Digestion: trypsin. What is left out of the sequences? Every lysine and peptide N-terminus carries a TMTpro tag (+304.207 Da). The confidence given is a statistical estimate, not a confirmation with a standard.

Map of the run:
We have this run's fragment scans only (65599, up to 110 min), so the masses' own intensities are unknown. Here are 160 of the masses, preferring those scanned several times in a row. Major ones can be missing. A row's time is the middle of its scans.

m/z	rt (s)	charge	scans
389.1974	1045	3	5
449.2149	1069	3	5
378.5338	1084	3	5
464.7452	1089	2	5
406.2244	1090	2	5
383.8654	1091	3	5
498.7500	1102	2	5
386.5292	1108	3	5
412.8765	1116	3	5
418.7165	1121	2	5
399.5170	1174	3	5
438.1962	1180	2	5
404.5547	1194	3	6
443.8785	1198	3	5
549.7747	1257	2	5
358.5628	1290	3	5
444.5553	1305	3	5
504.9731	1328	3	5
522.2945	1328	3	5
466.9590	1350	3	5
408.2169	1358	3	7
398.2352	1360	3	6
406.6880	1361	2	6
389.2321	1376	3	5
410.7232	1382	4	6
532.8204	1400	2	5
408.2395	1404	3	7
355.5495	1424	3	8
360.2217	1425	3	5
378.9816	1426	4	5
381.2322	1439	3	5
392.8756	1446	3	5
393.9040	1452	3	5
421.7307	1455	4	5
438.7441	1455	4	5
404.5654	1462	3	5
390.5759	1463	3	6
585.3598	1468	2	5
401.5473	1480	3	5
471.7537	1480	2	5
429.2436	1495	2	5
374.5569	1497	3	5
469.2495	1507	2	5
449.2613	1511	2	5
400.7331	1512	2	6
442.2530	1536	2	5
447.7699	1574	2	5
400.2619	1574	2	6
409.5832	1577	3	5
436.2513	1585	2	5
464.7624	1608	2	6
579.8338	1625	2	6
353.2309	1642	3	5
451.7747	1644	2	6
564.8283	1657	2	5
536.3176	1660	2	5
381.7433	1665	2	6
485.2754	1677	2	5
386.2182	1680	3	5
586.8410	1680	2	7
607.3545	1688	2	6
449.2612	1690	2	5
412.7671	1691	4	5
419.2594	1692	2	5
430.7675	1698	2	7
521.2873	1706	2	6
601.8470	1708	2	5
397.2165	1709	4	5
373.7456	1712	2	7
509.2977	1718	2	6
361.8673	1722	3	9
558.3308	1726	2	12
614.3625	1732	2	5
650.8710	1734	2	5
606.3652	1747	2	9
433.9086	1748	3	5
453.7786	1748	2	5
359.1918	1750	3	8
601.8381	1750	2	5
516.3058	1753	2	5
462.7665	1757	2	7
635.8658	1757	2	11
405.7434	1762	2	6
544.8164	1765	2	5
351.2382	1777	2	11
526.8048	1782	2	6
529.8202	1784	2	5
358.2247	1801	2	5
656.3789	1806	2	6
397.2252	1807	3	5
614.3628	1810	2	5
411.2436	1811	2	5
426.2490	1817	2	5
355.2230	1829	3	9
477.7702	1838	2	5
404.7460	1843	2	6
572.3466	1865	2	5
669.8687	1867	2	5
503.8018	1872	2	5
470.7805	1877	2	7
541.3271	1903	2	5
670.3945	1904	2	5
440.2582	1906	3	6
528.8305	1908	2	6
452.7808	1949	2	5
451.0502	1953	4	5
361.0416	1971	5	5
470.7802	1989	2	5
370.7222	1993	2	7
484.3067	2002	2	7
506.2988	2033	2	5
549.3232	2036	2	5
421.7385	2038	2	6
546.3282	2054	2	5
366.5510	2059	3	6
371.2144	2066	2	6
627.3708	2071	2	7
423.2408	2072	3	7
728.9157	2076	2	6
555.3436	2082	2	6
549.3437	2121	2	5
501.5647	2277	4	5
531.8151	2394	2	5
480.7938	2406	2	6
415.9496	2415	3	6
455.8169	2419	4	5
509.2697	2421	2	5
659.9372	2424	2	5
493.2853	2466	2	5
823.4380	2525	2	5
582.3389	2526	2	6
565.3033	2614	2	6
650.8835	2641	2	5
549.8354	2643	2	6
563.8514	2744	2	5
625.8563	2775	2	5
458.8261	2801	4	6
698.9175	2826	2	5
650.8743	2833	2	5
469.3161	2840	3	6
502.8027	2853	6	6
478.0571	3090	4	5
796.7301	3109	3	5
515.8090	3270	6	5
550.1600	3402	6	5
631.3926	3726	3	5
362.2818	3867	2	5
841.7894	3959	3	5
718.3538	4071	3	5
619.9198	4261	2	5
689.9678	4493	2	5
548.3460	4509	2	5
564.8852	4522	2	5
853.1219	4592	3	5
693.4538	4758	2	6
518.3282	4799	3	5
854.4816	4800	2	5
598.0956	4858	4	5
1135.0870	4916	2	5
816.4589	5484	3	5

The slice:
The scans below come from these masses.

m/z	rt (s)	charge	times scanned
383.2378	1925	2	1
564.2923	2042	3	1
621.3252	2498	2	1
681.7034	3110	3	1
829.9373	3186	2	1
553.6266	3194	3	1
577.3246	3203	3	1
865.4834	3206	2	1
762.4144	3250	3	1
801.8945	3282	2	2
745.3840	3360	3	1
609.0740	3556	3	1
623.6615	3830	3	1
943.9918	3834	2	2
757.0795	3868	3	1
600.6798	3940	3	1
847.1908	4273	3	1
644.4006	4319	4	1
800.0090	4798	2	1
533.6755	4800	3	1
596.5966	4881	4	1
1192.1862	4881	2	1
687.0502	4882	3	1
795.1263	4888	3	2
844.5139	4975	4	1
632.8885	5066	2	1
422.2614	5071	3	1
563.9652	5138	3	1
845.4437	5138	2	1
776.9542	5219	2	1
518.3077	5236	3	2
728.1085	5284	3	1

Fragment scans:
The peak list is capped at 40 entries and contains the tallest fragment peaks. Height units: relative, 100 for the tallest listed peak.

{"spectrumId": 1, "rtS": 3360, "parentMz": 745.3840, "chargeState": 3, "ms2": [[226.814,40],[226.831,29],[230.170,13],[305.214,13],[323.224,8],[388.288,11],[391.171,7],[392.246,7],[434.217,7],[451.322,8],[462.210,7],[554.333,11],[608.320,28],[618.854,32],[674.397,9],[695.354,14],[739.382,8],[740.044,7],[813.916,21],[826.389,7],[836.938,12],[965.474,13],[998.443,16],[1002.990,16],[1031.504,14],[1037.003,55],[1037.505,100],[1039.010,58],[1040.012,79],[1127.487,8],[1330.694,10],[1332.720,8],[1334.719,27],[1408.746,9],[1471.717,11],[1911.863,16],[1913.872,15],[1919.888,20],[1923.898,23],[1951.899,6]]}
Ranked matches:
1) STDSMGDELKQQMR: confident, 99%
Explained peaks:
- 305.214: tag ion
- 392.246: b1+
- 434.217: y3+
- 554.333: y6++
- 608.320: b3+
- 618.854: y7++
- 695.354: b4+
- 739.382: parent-H2O+++
- 813.916: y11++
- 826.389: b5+
- 836.938: b10++
- 998.443: b7+
- 1127.487: b8+
- 1408.746: y9+

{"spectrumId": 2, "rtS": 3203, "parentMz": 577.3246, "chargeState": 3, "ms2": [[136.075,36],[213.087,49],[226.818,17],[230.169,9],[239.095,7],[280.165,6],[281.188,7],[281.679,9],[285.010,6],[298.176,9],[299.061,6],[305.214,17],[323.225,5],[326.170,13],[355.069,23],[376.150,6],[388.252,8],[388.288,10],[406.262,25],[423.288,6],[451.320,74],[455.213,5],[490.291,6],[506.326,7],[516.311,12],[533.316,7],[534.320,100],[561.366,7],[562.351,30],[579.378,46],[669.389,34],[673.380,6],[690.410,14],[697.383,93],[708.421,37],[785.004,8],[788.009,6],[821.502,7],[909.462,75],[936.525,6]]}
Ranked matches:
1) TQYPDIEQK: confident, 99%
Explained peaks:
- 136.075: imm(Y)
- 213.087: PD internal
- 281.679: y2-NH3++
- 305.214: tag ion
- 326.170: PDI internal
- 376.150: YPD internal
- 406.262: b1+
- 451.320: y1+
- 455.213: PDIE internal
- 506.326: a2+
- 516.311: b2-H2O+
- 534.320: b2+
- 561.366: y2-H2O+
- 562.351: y2-NH3+
- 579.378: y2+
- 669.389: a3+
- 690.410: y3-H2O+
- 697.383: b3+
- 708.421: y3+
- 821.502: y4+
- 909.462: b5+
- 936.525: y5+

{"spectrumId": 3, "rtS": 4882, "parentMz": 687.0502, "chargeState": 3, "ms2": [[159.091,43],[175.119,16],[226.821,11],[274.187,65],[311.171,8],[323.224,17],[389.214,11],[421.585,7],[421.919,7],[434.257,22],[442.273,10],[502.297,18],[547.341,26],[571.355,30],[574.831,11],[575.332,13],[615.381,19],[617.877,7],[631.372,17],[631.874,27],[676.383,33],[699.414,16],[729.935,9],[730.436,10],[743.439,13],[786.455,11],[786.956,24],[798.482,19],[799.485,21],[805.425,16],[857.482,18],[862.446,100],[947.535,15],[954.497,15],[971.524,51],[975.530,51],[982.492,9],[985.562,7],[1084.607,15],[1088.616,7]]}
Ranked matches:
1) EIEEGLINNQILDVR: confident, 99%
Explained peaks:
- 175.119: y1+
- 274.187: y2+
- 389.214: y3+
- 434.257: b1+
- 502.297: y4+
- 547.341: b2+
- 615.381: y5+
- 676.383: b3+
- 743.439: y6+
- 805.425: b4+
- 857.482: y7+
- 862.446: b5+
- 947.535: a6+
- 954.497: y8-NH3+
- 971.524: y8+
- 975.530: b6+
- 1084.607: y9+
- 1088.616: b7+

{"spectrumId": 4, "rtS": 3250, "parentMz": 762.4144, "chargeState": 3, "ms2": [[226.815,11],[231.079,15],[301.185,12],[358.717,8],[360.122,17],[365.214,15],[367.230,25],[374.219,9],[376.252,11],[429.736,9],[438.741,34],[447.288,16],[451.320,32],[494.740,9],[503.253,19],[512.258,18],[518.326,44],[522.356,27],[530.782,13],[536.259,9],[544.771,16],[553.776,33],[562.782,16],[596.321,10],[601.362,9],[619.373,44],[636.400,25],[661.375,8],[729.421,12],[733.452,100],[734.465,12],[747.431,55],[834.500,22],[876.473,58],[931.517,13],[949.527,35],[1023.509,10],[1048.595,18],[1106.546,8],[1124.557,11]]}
Ranked matches:
1) AAATQEM[+15.9949]TLVDTPNAK: confident, 99%
Explained peaks:
- 358.717: y4-NH3++
- 367.230: y4++
- 376.252: b1+
- 447.288: b2+
- 451.320: y1+
- 518.326: b3+
- 522.356: y2+
- 601.362: b4-H2O+
- 619.373: b4+
- 636.400: y3+
- 729.421: b5-H2O+
- 733.452: y4+
- 747.431: b5+
- 834.500: y5+
- 876.473: b6+
- 931.517: y6-H2O+
- 949.527: y6+
- 1023.509: b7+
- 1048.595: y7+
- 1106.546: b8-H2O+
- 1124.557: b8+

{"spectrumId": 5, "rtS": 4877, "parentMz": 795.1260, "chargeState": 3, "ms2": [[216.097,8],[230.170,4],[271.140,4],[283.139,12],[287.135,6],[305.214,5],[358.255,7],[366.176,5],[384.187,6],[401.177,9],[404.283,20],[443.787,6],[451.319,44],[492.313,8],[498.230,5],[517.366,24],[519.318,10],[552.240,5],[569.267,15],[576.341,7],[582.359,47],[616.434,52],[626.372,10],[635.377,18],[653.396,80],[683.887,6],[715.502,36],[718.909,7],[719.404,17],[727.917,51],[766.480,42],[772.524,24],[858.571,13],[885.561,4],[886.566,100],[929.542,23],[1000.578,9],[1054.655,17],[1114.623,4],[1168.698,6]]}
Ranked matches:
1) VLVVGNPANTNAYIAMK: confident, 99%
Explained peaks:
- 216.097: NT internal
- 271.140: VGN internal
- 283.139: NPA internal
- 287.135: ANT internal
- 305.214: tag ion
- 384.187: PANT internal
- 401.177: ANTN internal
- 404.283: b1+
- 451.319: y1+
- 498.230: PANTN internal
- 517.366: b2+
- 569.267: PANTNA internal
- 582.359: y2+
- 616.434: b3+
- 653.396: y3+
- 715.502: b4+
- 766.480: y4+
- 772.524: b5+
- 858.571: a6+
- 886.566: b6+
- 929.542: y5+
- 1000.578: y6+
- 1054.655: b8+
- 1114.623: y7+
- 1168.698: b9+

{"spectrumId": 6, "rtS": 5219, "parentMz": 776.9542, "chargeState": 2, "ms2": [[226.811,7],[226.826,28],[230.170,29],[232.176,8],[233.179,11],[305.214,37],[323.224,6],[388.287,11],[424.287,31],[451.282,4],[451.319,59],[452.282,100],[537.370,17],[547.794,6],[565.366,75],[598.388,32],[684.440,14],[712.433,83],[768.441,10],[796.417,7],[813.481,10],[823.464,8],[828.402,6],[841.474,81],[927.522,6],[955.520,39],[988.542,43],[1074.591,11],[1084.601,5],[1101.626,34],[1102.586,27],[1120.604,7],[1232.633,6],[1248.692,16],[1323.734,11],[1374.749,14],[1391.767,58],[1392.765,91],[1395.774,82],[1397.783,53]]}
Ranked matches:
1) FLFENFK: confident, 99%
Explained peaks:
- 305.214: tag ion
- 424.287: a1+
- 451.319: y1+
- 452.282: b1+
- 537.370: a2+
- 565.366: b2+
- 598.388: y2+
- 684.440: a3+
- 712.433: b3+
- 768.441: parent-NH3++
- 813.481: a4+
- 823.464: b4-H2O+
- 841.474: b4+
- 927.522: a5+
- 955.520: b5+
- 988.542: y5+
- 1074.591: a6+
- 1084.601: y6-NH3+
- 1101.626: y6+
- 1102.586: b6+

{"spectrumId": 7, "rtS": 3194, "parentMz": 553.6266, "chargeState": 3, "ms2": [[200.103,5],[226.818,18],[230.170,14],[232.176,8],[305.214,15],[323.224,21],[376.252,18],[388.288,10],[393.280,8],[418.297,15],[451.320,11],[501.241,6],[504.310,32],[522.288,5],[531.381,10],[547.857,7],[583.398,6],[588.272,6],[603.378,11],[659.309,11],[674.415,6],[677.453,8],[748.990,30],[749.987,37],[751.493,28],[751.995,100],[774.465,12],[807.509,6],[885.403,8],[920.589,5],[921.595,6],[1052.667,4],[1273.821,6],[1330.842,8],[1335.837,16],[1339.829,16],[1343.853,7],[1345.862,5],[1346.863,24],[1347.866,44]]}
Ranked matches:
1) ILQDPEASPNDR: probable, 90%
Explained peaks:
- 305.214: tag ion
- 418.297: b1+
- 501.241: y4+
- 531.381: b2+
- 588.272: y5+
- 659.309: y6+
- 774.465: b4+
- 885.403: y8+

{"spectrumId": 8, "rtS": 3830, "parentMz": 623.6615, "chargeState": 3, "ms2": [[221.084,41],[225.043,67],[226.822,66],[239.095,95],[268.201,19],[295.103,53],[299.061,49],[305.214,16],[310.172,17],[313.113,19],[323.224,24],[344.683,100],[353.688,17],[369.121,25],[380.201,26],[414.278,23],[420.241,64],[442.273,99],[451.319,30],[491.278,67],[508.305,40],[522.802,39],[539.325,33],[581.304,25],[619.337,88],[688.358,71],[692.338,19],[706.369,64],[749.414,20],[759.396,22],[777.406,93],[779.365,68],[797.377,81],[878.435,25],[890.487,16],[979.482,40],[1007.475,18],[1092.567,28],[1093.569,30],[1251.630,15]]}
Ranked matches:
1) DAQSALTVSE[-18.0106]TTFGR: possible, 40%
2) DAQSALTVS[-18.0106]ETTFGR: unlikely, 30%
3) DAQSALT[-18.0106]VSETTFGR: unlikely, 10%
Too few site-determining ions to place the modification firmly.
Explained peaks under the best match:
- 305.214: tag ion
- 420.241: b1+
- 491.278: b2+
- 581.304: y5+
- 619.337: b3+
- 688.358: b4-H2O+
- 692.338: y6+
- 706.369: b4+
- 749.414: a5+
- 759.396: b5-H2O+
- 777.406: b5+
- 779.365: y7+
- 878.435: y8+
- 890.487: b6+
- 979.482: y9+
- 1092.567: y10+
- 1093.569: y10+ 13C

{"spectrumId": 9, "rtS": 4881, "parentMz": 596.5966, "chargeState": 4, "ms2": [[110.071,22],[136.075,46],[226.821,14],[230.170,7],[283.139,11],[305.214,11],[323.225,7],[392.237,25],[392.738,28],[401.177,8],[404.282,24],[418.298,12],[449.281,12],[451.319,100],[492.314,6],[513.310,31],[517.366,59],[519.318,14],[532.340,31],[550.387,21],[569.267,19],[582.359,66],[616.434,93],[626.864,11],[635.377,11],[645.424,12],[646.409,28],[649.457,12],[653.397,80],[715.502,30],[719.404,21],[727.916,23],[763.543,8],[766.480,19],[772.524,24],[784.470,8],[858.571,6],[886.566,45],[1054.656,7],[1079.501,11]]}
The same neutral mass as scan 5, at another charge and at about the same time. Recurring here: that scan's b4+, b5+, b6+, b8+, y1+, y2+, y3+ and y4+.
Ranked matches:
1) VLVVGNPANTNAYIAMK: confident, 99%
Explained peaks:
- 136.075: imm(Y)
- 283.139: NPA internal
- 305.214: tag ion
- 401.177: ANTN internal
- 404.282: b1+
- 451.319: y1+
- 517.366: b2+
- 569.267: PANTNA internal
- 582.359: y2+
- 616.434: b3+
- 653.397: y3+
- 715.502: b4+
- 766.480: y4+
- 772.524: b5+
- 858.571: a6+
- 886.566: b6+
- 1054.656: b8+

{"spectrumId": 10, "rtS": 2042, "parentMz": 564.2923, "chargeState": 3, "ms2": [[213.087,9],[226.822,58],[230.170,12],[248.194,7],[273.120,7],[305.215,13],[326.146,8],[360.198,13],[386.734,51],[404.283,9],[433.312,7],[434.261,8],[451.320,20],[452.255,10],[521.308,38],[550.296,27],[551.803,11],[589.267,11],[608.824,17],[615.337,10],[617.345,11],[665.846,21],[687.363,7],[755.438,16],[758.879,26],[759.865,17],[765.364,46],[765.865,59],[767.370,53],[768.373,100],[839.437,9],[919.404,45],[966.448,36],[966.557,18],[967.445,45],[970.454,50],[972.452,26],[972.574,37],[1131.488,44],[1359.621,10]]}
Ranked matches:
1) VRPDMAQNNADR: confident, 99%
Explained peaks:
- 273.120: y2-NH3+
- 305.215: tag ion
- 386.734: b4++
- 404.283: b1+
- 452.255: b5++
- 551.803: b7++
- 589.267: y5+
- 608.824: b8++
- 665.846: b9++
- 755.438: b4-NH3+
- 758.879: b11++
- 919.404: y8+
- 1131.488: y10+

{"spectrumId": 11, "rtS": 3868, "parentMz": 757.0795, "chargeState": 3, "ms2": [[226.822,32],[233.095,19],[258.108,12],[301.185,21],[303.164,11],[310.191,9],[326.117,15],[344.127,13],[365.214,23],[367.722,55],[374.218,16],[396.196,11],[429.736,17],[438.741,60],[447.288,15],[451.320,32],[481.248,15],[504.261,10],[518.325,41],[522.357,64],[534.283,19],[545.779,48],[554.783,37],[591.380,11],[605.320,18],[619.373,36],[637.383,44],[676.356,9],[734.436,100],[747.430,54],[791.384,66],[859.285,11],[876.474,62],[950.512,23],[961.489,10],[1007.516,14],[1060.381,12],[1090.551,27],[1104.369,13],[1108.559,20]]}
Against scan 4, the neutral mass is about 16.00 Da lighter. Shared peaks include that scan's b2+, b3+, b4+, b5+, b6+, y1+ and y2+. Moved by the same mass: that scan's b7+ to 1007.516, b8+ to 1108.559.
Ranked matches:
1) AAATQEMTLVDTPNAK: confident, 99%
Explained peaks:
- 310.191: y3-NH3++
- 447.288: b2+
- 451.320: y1+
- 518.325: b3+
- 522.357: y2+
- 591.380: a4+
- 619.373: b4+
- 747.430: b5+
- 876.474: b6+
- 1007.516: b7+
- 1090.551: b8-H2O+
- 1108.559: b8+

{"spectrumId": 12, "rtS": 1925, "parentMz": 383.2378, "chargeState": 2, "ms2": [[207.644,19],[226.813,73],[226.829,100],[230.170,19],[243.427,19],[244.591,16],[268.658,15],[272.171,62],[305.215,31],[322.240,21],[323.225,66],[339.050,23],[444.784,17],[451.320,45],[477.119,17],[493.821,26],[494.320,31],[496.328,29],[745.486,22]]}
Ranked matches: not identified

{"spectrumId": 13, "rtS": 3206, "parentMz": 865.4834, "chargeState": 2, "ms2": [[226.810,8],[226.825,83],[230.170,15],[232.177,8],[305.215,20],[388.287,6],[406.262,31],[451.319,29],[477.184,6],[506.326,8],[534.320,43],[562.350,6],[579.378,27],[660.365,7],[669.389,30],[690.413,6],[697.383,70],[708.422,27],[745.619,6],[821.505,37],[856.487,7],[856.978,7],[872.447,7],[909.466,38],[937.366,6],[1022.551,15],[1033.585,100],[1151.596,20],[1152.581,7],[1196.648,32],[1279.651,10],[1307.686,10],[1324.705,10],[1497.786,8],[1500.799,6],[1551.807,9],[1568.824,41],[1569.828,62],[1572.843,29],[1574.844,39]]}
Same neutral mass as scan 2, in a different charge state and at about the same time. The peaks in common include scan 2's b1+, b2+, b3+, b5+, y1+, y2+, y3+ and y4+.
Ranked matches:
1) TQYPDIEQK: confident, 99%
Explained peaks:
- 305.215: tag ion
- 406.262: b1+
- 451.319: y1+
- 506.326: a2+
- 534.320: b2+
- 562.350: y2-NH3+
- 579.378: y2+
- 669.389: a3+
- 690.413: y3-H2O+
- 697.383: b3+
- 708.422: y3+
- 821.505: y4+
- 856.978: parent-NH3++
- 909.466: b5+
- 1022.551: b6+
- 1033.585: y6+
- 1151.596: b7+
- 1196.648: y7+
- 1279.651: b8+
- 1307.686: y8-NH3+
- 1324.705: y8+

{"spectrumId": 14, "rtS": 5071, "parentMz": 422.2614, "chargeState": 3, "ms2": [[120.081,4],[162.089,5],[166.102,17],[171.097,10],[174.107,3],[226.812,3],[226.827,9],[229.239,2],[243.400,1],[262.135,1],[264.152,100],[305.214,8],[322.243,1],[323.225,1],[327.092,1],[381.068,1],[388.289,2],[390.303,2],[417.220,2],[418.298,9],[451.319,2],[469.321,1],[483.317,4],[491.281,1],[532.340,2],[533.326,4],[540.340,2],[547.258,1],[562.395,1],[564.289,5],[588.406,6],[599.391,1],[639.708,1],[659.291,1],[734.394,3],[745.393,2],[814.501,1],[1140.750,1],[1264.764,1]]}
Ranked matches:
1) LLGLFQNR: probable, 90%
Explained peaks:
- 120.081: imm(F)
- 305.214: tag ion
- 390.303: a1+
- 417.220: y3+
- 418.298: b1+
- 547.258: y4-NH3+
- 564.289: y4+
- 588.406: b3+
- 734.394: y6+
- 1264.764: parent+

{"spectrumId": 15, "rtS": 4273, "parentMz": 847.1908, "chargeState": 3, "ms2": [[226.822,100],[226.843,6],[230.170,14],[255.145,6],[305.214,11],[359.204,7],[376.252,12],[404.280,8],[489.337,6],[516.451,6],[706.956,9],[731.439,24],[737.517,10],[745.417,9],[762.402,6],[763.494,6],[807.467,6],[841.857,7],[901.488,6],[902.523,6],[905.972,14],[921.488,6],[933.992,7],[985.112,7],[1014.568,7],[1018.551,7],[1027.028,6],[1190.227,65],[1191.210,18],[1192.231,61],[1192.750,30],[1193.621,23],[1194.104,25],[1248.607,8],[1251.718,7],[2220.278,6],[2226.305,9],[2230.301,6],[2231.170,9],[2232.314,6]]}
Ranked matches:
1) KKNEILQMAVLSPR: probable, 90%
Explained peaks:
- 255.145: y2-NH3+
- 305.214: tag ion
- 359.204: y3+
- 706.956: b4++
- 737.517: b1+
- 763.494: b5++
- 901.488: y8+
- 985.112: b9++
- 1014.568: y9+

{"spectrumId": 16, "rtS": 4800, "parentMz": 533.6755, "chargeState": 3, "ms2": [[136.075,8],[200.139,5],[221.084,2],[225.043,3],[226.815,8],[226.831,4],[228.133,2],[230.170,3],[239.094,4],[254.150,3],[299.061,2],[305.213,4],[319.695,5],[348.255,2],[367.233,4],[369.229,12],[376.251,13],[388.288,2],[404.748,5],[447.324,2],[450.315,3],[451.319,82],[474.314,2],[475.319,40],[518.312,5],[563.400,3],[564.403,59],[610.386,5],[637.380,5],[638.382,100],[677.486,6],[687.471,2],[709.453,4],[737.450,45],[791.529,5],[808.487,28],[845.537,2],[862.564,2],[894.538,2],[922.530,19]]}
Ranked matches:
1) AVYVANLIK: confident, 99%
Explained peaks:
- 136.075: imm(Y)
- 200.139: NL-CO internal
- 228.133: NL internal
- 305.213: tag ion
- 348.255: a1+
- 376.251: b1+
- 447.324: a2+
- 451.319: y1+
- 475.319: b2+
- 564.403: y2+
- 610.386: a3+
- 638.382: b3+
- 677.486: y3+
- 709.453: a4+
- 737.450: b4+
- 791.529: y4+
- 808.487: b5+
- 845.537: y5-NH3+
- 862.564: y5+
- 894.538: a6+
- 922.530: b6+

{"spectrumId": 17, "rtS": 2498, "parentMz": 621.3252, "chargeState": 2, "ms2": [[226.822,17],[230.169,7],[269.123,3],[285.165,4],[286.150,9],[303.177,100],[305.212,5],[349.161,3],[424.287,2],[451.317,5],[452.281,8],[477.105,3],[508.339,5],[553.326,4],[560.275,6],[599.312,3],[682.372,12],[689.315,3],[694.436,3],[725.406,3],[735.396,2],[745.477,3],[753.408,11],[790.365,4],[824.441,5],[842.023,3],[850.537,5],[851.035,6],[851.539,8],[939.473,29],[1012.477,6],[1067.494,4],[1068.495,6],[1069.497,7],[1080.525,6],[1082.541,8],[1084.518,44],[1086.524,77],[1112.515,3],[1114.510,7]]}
Ranked matches:
1) FTQ[+0.9840]AADQR: confident, 99%
Explained peaks:
- 285.165: y2-H2O+
- 286.150: y2-NH3+
- 303.177: y2+
- 305.212: tag ion
- 424.287: a1+
- 452.281: b1+
- 553.326: b2+
- 560.275: y5+
- 682.372: b3+
- 689.315: y6+
- 735.396: b4-H2O+
- 753.408: b4+
- 790.365: y7+
- 824.441: b5+
- 939.473: b6+

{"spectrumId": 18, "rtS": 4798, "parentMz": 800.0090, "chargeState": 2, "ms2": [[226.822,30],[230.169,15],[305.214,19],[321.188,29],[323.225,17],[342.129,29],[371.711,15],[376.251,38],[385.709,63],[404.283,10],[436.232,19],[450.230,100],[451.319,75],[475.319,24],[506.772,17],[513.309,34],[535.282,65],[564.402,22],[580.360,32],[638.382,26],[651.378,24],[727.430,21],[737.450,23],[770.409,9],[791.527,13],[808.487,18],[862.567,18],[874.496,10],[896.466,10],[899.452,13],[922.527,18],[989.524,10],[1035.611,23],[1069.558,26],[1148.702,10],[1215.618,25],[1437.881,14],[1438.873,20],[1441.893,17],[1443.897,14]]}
The same neutral mass as scan 16, in a different charge state and at about the same time. The peaks in common include scan 16's b3+, b4+, b5+, b6+, y1+, y2+, y4+ and y5+.
Ranked matches:
1) AVYVANLIK: confident, 99%
Explained peaks:
- 305.214: tag ion
- 376.251: b1+
- 451.319: y1+
- 475.319: b2+
- 564.402: y2+
- 638.382: b3+
- 737.450: b4+
- 791.527: y4+
- 808.487: b5+
- 862.567: y5+
- 922.527: b6+
- 1035.611: b7+
- 1148.702: b8+
Likely co-fragmented peptide: AHQEELGIPEDFFEK [z=3] - b2+ 513.309, y2+ 580.360, y3+ 727.430, b4+ 770.409, y4+ 874.496, b5+ 899.452, y5+ 989.524, b7+ 1069.558, y7+ 1215.618

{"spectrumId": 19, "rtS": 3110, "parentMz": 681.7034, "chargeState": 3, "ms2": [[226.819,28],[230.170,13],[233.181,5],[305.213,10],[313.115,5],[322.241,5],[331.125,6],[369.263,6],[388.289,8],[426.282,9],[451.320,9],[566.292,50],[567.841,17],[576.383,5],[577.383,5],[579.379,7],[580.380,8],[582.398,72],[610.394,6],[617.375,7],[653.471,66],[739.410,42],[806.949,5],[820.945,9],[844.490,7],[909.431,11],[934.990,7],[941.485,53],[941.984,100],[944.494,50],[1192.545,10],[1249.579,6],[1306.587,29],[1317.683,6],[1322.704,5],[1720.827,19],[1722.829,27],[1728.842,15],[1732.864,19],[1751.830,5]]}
Ranked matches:
1) KGGPGEVEDYVER: confident, 99%
Explained peaks:
- 305.213: tag ion
- 369.263: b1++
- 426.282: b3++
- 566.292: y4+
- 567.841: b6++
- 617.375: b7++
- 739.410: b9++
- 820.945: b10++
- 909.431: y7+
- 934.990: b12++
- 1192.545: y10+
- 1306.587: y12+

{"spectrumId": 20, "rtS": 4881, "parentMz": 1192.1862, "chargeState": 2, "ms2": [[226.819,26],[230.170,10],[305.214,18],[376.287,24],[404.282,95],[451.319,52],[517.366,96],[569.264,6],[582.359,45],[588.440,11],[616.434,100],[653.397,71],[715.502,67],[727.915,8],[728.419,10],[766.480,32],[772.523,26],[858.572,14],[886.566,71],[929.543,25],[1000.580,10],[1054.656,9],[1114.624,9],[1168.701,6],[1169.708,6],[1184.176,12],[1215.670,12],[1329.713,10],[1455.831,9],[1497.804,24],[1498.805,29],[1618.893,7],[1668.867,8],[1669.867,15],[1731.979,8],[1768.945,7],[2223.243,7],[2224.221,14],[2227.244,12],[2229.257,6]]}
The same neutral mass as scan 9, in a different charge state and at about the same time. Shared peaks include that scan's b4+, b5+, b6+, b8+, y1+, y2+, y3+ and y4+.
Ranked matches:
1) VLVVGNPANTNAYIAMK: confident, 99%
Explained peaks:
- 305.214: tag ion
- 376.287: a1+
- 404.282: b1+
- 451.319: y1+
- 517.366: b2+
- 569.264: PANTNA internal
- 582.359: y2+
- 588.440: a3+
- 616.434: b3+
- 653.397: y3+
- 715.502: b4+
- 766.480: y4+
- 772.523: b5+
- 858.572: a6+
- 886.566: b6+
- 929.543: y5+
- 1000.580: y6+
- 1054.656: b8+
- 1114.624: y7+
- 1168.701: b9+
- 1169.708: b9+ 13C
- 1215.670: y8+
- 1329.713: y9+
- 1497.804: y11+
- 1498.805: y11+ 13C
- 1668.867: y13+
- 1669.867: y13+ 13C

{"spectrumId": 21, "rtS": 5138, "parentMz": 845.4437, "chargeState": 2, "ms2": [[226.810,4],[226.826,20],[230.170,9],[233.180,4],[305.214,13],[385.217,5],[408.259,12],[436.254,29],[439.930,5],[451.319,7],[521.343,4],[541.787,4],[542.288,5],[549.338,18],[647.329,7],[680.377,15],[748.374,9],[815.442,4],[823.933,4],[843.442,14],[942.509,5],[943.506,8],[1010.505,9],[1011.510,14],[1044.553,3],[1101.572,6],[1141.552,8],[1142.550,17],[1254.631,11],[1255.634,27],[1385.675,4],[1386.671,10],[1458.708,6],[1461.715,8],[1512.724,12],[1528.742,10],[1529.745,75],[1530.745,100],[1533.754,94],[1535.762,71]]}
Ranked matches:
1) MLMYVTGMGNIR: confident, 99%
Explained peaks:
- 305.214: tag ion
- 385.217: y3-NH3+
- 408.259: a1+
- 436.254: b1+
- 521.343: a2+
- 549.338: b2+
- 647.329: y6+
- 680.377: b3+
- 748.374: y7+
- 815.442: a4+
- 843.442: b4+
- 942.509: b5+
- 1010.505: y9+
- 1141.552: y10+
- 1254.631: y11+

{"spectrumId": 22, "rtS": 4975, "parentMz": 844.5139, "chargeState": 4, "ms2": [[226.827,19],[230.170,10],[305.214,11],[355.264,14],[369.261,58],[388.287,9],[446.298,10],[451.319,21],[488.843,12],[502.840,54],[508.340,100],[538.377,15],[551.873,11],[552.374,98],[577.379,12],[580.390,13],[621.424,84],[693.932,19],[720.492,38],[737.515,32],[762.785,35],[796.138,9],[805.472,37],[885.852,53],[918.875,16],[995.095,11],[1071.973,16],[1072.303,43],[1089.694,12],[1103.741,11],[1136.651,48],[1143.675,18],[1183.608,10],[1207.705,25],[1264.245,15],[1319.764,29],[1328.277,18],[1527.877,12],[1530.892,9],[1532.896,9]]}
Ranked matches:
1) KPGLVPADIYRPAAIDQLQVLGK: confident, 99%
Explained peaks:
- 305.214: tag ion
- 369.261: b1++
- 446.298: b3++
- 451.319: y1+
- 502.840: b4++
- 508.340: y2+
- 552.374: b5++
- 621.424: y3+
- 693.932: b8++
- 720.492: y4+
- 737.515: b1+
- 762.785: b16+++
- 805.472: b17+++
- 885.852: b19+++
- 918.875: b20+++
- 995.095: y15++
- 1089.694: y7+
- 1103.741: b5+
- 1136.651: y18++
- 1143.675: b16++
- 1207.705: b17++
- 1264.245: b18++
- 1319.764: y22++
- 1328.277: b19++

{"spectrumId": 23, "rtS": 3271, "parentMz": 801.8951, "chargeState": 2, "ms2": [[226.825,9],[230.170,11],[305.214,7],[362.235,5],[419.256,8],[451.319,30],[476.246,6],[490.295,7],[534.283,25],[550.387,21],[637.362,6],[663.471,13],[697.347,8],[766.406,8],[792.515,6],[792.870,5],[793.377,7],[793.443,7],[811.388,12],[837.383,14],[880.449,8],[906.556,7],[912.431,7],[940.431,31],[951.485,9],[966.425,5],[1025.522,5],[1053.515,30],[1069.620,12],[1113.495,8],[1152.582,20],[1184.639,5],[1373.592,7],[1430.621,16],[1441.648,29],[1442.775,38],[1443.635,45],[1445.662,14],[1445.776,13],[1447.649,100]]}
Ranked matches:
1) GQFENAFNSER: probable, 90%
Explained peaks:
- 305.214: tag ion
- 362.235: b1+
- 490.295: b2+
- 637.362: b3+
- 766.406: b4+
- 793.377: parent-NH3++
- 837.383: y7+
- 880.449: b5+
- 951.485: b6+
- 966.425: y8+
- 1113.495: y9+

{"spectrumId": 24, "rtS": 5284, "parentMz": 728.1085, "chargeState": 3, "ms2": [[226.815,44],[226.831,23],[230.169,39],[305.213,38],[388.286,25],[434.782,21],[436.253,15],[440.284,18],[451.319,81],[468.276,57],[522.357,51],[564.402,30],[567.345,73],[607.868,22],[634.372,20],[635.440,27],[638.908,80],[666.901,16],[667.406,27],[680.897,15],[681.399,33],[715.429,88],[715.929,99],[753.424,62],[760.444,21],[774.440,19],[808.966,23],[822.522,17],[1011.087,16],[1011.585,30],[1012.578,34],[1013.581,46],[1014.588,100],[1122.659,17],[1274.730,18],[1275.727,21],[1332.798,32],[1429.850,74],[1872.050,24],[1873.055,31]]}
Ranked matches:
1) MKPFTFWLAK at M+1: probable, 90%
Explained peaks:
- 305.213: tag ion
- 434.782: b2++
- 436.253: b1+
- 451.319: y1+
- 522.357: y2+
- 635.440: y3+
- 680.897: b6++
- 681.399: b6++ 13C

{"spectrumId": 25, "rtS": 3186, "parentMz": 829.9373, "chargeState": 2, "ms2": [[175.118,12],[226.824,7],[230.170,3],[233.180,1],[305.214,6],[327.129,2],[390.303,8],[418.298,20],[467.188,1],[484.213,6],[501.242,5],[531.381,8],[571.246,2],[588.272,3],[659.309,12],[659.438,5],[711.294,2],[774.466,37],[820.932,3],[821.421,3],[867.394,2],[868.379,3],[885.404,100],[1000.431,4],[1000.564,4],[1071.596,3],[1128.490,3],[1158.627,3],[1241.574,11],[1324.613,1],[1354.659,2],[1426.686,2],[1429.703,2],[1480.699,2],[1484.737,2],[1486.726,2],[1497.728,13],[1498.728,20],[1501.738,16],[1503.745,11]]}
Same neutral mass as scan 7, in a different charge state and at about the same time. Recurring here: that scan's b1+, b2+, b4+, y4+, y5+, y6+ and y8+.
Ranked matches:
1) ILQDPEASPNDR: confident, 99%
Explained peaks:
- 175.118: y1+
- 305.214: tag ion
- 327.129: PND internal
- 390.303: a1+
- 418.298: b1+
- 484.213: y4-NH3+
- 501.242: y4+
- 531.381: b2+
- 571.246: y5-NH3+
- 588.272: y5+
- 659.309: y6+
- 659.438: b3+
- 774.466: b4+
- 820.932: parent-H2O++
- 821.421: parent-NH3++
- 867.394: y8-H2O+
- 868.379: y8-NH3+
- 885.404: y8+
- 1000.431: y9+
- 1000.564: b6+
- 1071.596: b7+
- 1128.490: y10+
- 1158.627: b8+
- 1241.574: y11+

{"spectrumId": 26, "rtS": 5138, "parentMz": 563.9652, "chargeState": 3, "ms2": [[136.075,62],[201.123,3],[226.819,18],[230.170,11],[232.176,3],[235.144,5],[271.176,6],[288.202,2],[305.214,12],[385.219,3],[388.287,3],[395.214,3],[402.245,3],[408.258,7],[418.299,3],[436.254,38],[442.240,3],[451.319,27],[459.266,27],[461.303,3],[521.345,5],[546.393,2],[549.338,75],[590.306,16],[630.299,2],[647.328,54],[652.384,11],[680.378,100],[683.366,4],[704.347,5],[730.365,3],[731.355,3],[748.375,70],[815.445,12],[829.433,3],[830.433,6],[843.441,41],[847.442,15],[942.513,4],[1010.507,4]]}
The same neutral mass as scan 21, at another charge and at about the same time. Shared peaks include that scan's b1+, b2+, b3+, b4+, b5+, y6+, y7+ and y9+.
Ranked matches:
1) MLMYVTGMGNIR: confident, 99%
Explained peaks:
- 136.075: imm(Y)
- 201.123: VT internal
- 271.176: y2-NH3+
- 288.202: y2+
- 305.214: tag ion
- 385.219: y3-NH3+
- 402.245: y3+
- 408.258: a1+
- 436.254: b1+
- 442.240: y4-NH3+
- 459.266: y4+
- 521.345: a2+
- 549.338: b2+
- 590.306: y5+
- 630.299: y6-NH3+
- 647.328: y6+
- 652.384: a3+
- 680.378: b3+
- 730.365: y7-H2O+
- 731.355: y7-NH3+
- 748.375: y7+
- 815.445: a4+
- 829.433: y8-H2O+
- 843.441: b4+
- 847.442: y8+
- 942.513: b5+
- 1010.507: y9+

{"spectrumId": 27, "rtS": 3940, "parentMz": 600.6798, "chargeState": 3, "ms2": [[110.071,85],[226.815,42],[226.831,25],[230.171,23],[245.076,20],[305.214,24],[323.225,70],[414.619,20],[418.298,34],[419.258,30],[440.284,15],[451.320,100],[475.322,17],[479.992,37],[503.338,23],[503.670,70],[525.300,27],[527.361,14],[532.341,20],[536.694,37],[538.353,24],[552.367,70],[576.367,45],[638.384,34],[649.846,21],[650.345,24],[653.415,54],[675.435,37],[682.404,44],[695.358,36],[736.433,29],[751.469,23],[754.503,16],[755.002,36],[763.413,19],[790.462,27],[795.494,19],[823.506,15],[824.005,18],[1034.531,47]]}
Ranked matches:
1) IGTVDEDLTTK: confident, 99%
Explained peaks:
- 305.214: tag ion
- 418.298: b1+
- 451.320: y1+
- 475.322: b2+
- 552.367: y2+
- 576.367: b3+
- 653.415: y3+
- 675.435: b4+
- 790.462: b5+
- 1034.531: b7+

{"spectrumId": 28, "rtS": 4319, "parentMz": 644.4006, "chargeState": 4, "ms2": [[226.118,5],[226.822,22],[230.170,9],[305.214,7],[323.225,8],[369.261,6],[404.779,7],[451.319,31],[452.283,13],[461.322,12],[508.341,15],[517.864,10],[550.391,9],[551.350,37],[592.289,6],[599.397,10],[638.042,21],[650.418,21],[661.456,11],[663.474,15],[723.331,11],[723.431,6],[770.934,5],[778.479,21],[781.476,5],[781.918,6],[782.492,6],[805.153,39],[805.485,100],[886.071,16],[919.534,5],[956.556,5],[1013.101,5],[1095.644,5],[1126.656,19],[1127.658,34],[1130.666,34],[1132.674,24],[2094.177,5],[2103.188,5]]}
Ranked matches:
1) KALLYSINREDLVK: confident, 99%
Explained peaks:
- 305.214: tag ion
- 369.261: b1++
- 404.779: b2++
- 451.319: y1+
- 461.322: b3++
- 517.864: b4++
- 550.391: y2+
- 599.397: b5++
- 638.042: b11+++
- 663.474: y3+
- 770.934: y10++
- 919.534: y13++
- 956.556: b11++
- 1013.101: b12++

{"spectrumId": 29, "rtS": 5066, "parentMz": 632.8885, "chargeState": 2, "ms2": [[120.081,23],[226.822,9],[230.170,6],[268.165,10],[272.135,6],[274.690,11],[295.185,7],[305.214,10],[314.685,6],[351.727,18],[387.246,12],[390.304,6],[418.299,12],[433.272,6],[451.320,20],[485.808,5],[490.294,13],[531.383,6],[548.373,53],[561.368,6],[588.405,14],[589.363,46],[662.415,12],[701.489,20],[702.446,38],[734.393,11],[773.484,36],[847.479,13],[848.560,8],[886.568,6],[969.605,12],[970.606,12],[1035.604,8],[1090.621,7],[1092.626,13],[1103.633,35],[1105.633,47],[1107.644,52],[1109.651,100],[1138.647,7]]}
Same neutral mass as scan 14, in a different charge state and at about the same time. Recurring here: scan 14's b1+, b3+ and y6+.
Ranked matches:
1) LLGLFQNR: confident, 99%
Explained peaks:
- 120.081: imm(F)
- 272.135: y2-NH3+
- 305.214: tag ion
- 390.304: a1+
- 418.299: b1+
- 531.383: b2+
- 588.405: b3+
- 701.489: b4+
- 734.393: y6+
- 847.479: y7+
- 848.560: b5+

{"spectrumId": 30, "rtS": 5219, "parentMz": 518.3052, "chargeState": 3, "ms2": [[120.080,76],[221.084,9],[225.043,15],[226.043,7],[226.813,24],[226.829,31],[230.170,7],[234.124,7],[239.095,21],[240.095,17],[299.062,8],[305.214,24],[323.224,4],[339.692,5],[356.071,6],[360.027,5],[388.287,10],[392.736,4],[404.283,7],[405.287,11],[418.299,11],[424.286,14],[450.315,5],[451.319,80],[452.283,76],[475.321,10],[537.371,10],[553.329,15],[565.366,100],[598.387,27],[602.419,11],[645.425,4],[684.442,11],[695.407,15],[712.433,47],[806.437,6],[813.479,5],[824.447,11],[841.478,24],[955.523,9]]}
Same neutral mass as scan 6, in a different charge state and at about the same time. Shared peaks include that scan's b1+, b2+, b3+, b4+, b5+, y1+ and y2+.
Ranked matches:
1) FLFENFK: confident, 99%
Explained peaks:
- 120.080: imm(F)
- 305.214: tag ion
- 424.286: a1+
- 451.319: y1+
- 452.283: b1+
- 537.371: a2+
- 565.366: b2+
- 598.387: y2+
- 684.442: a3+
- 695.407: y3-NH3+
- 712.433: b3+
- 813.479: a4+
- 824.447: y4-NH3+
- 841.478: b4+
- 955.523: b5+

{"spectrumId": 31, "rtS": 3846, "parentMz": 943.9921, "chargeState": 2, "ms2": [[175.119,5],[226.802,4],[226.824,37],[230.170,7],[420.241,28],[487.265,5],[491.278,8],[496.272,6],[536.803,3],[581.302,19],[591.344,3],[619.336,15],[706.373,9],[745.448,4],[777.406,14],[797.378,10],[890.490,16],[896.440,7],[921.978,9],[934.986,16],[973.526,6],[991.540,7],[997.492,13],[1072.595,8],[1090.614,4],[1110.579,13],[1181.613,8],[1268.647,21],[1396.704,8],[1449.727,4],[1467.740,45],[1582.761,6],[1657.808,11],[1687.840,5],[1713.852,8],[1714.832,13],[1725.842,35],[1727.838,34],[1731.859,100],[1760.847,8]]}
Ranked matches:
1) DAQSALTVSETTFGR: confident, 99%
Explained peaks:
- 175.119: y1+
- 420.241: b1+
- 491.278: b2+
- 581.302: y5+
- 591.344: a3+
- 619.336: b3+
- 706.373: b4+
- 777.406: b5+
- 797.378: y7+
- 890.490: b6+
- 896.440: y8+
- 934.986: parent-H2O++
- 973.526: b7-H2O+
- 991.540: b7+
- 997.492: y9+
- 1072.595: b8-H2O+
- 1090.614: b8+
- 1110.579: y10+
- 1181.613: y11+
- 1268.647: y12+
- 1396.704: y13+
- 1449.727: y14-H2O+
- 1467.740: y14+

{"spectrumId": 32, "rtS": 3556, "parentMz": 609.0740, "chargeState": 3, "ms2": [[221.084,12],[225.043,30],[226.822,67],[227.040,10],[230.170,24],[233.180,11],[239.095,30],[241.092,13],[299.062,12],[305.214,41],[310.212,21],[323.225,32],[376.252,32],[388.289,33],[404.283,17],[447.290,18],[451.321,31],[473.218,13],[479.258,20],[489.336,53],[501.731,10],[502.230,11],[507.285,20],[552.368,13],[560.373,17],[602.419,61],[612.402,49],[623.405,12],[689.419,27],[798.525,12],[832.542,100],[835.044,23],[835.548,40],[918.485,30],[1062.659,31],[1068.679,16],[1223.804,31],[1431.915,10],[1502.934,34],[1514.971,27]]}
Ranked matches:
1) ALIPAKATK: confident, 99%
Explained peaks:
- 305.214: tag ion
- 376.252: b1+
- 451.321: y1+
- 489.336: b2+
- 552.368: y2+
- 602.419: b3+
- 612.402: y6++
- 623.405: y3+
- 1223.804: y6+

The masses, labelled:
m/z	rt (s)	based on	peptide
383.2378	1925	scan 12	no label
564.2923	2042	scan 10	VRPDMAQNNADR
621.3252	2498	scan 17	FTQ[+0.9840]AADQR
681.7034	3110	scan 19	KGGPGEVEDYVER
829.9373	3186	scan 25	ILQDPEASPNDR
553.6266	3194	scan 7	ILQDPEASPNDR
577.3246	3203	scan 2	TQYPDIEQK
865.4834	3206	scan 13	TQYPDIEQK
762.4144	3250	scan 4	AAATQEM[+15.9949]TLVDTPNAK
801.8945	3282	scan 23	GQFENAFNSER
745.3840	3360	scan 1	STDSMGDELKQQMR
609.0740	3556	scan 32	ALIPAKATK
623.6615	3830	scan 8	DAQSALTVSE[-18.0106]TTFGR (only a guess)
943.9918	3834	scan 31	DAQSALTVSETTFGR
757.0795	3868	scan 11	AAATQEMTLVDTPNAK
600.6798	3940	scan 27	IGTVDEDLTTK
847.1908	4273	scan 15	KKNEILQMAVLSPR
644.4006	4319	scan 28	KALLYSINREDLVK
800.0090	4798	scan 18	AVYVANLIK
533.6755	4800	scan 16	AVYVANLIK
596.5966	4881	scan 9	VLVVGNPANTNAYIAMK
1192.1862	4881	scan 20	VLVVGNPANTNAYIAMK
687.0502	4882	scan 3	EIEEGLINNQILDVR
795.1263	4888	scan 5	VLVVGNPANTNAYIAMK
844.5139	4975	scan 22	KPGLVPADIYRPAAIDQLQVLGK
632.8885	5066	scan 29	LLGLFQNR
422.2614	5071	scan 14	LLGLFQNR
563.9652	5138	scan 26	MLMYVTGMGNIR
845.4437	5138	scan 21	MLMYVTGMGNIR
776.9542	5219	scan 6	FLFENFK
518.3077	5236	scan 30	FLFENFK
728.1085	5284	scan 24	MKPFTFWLAK at M+1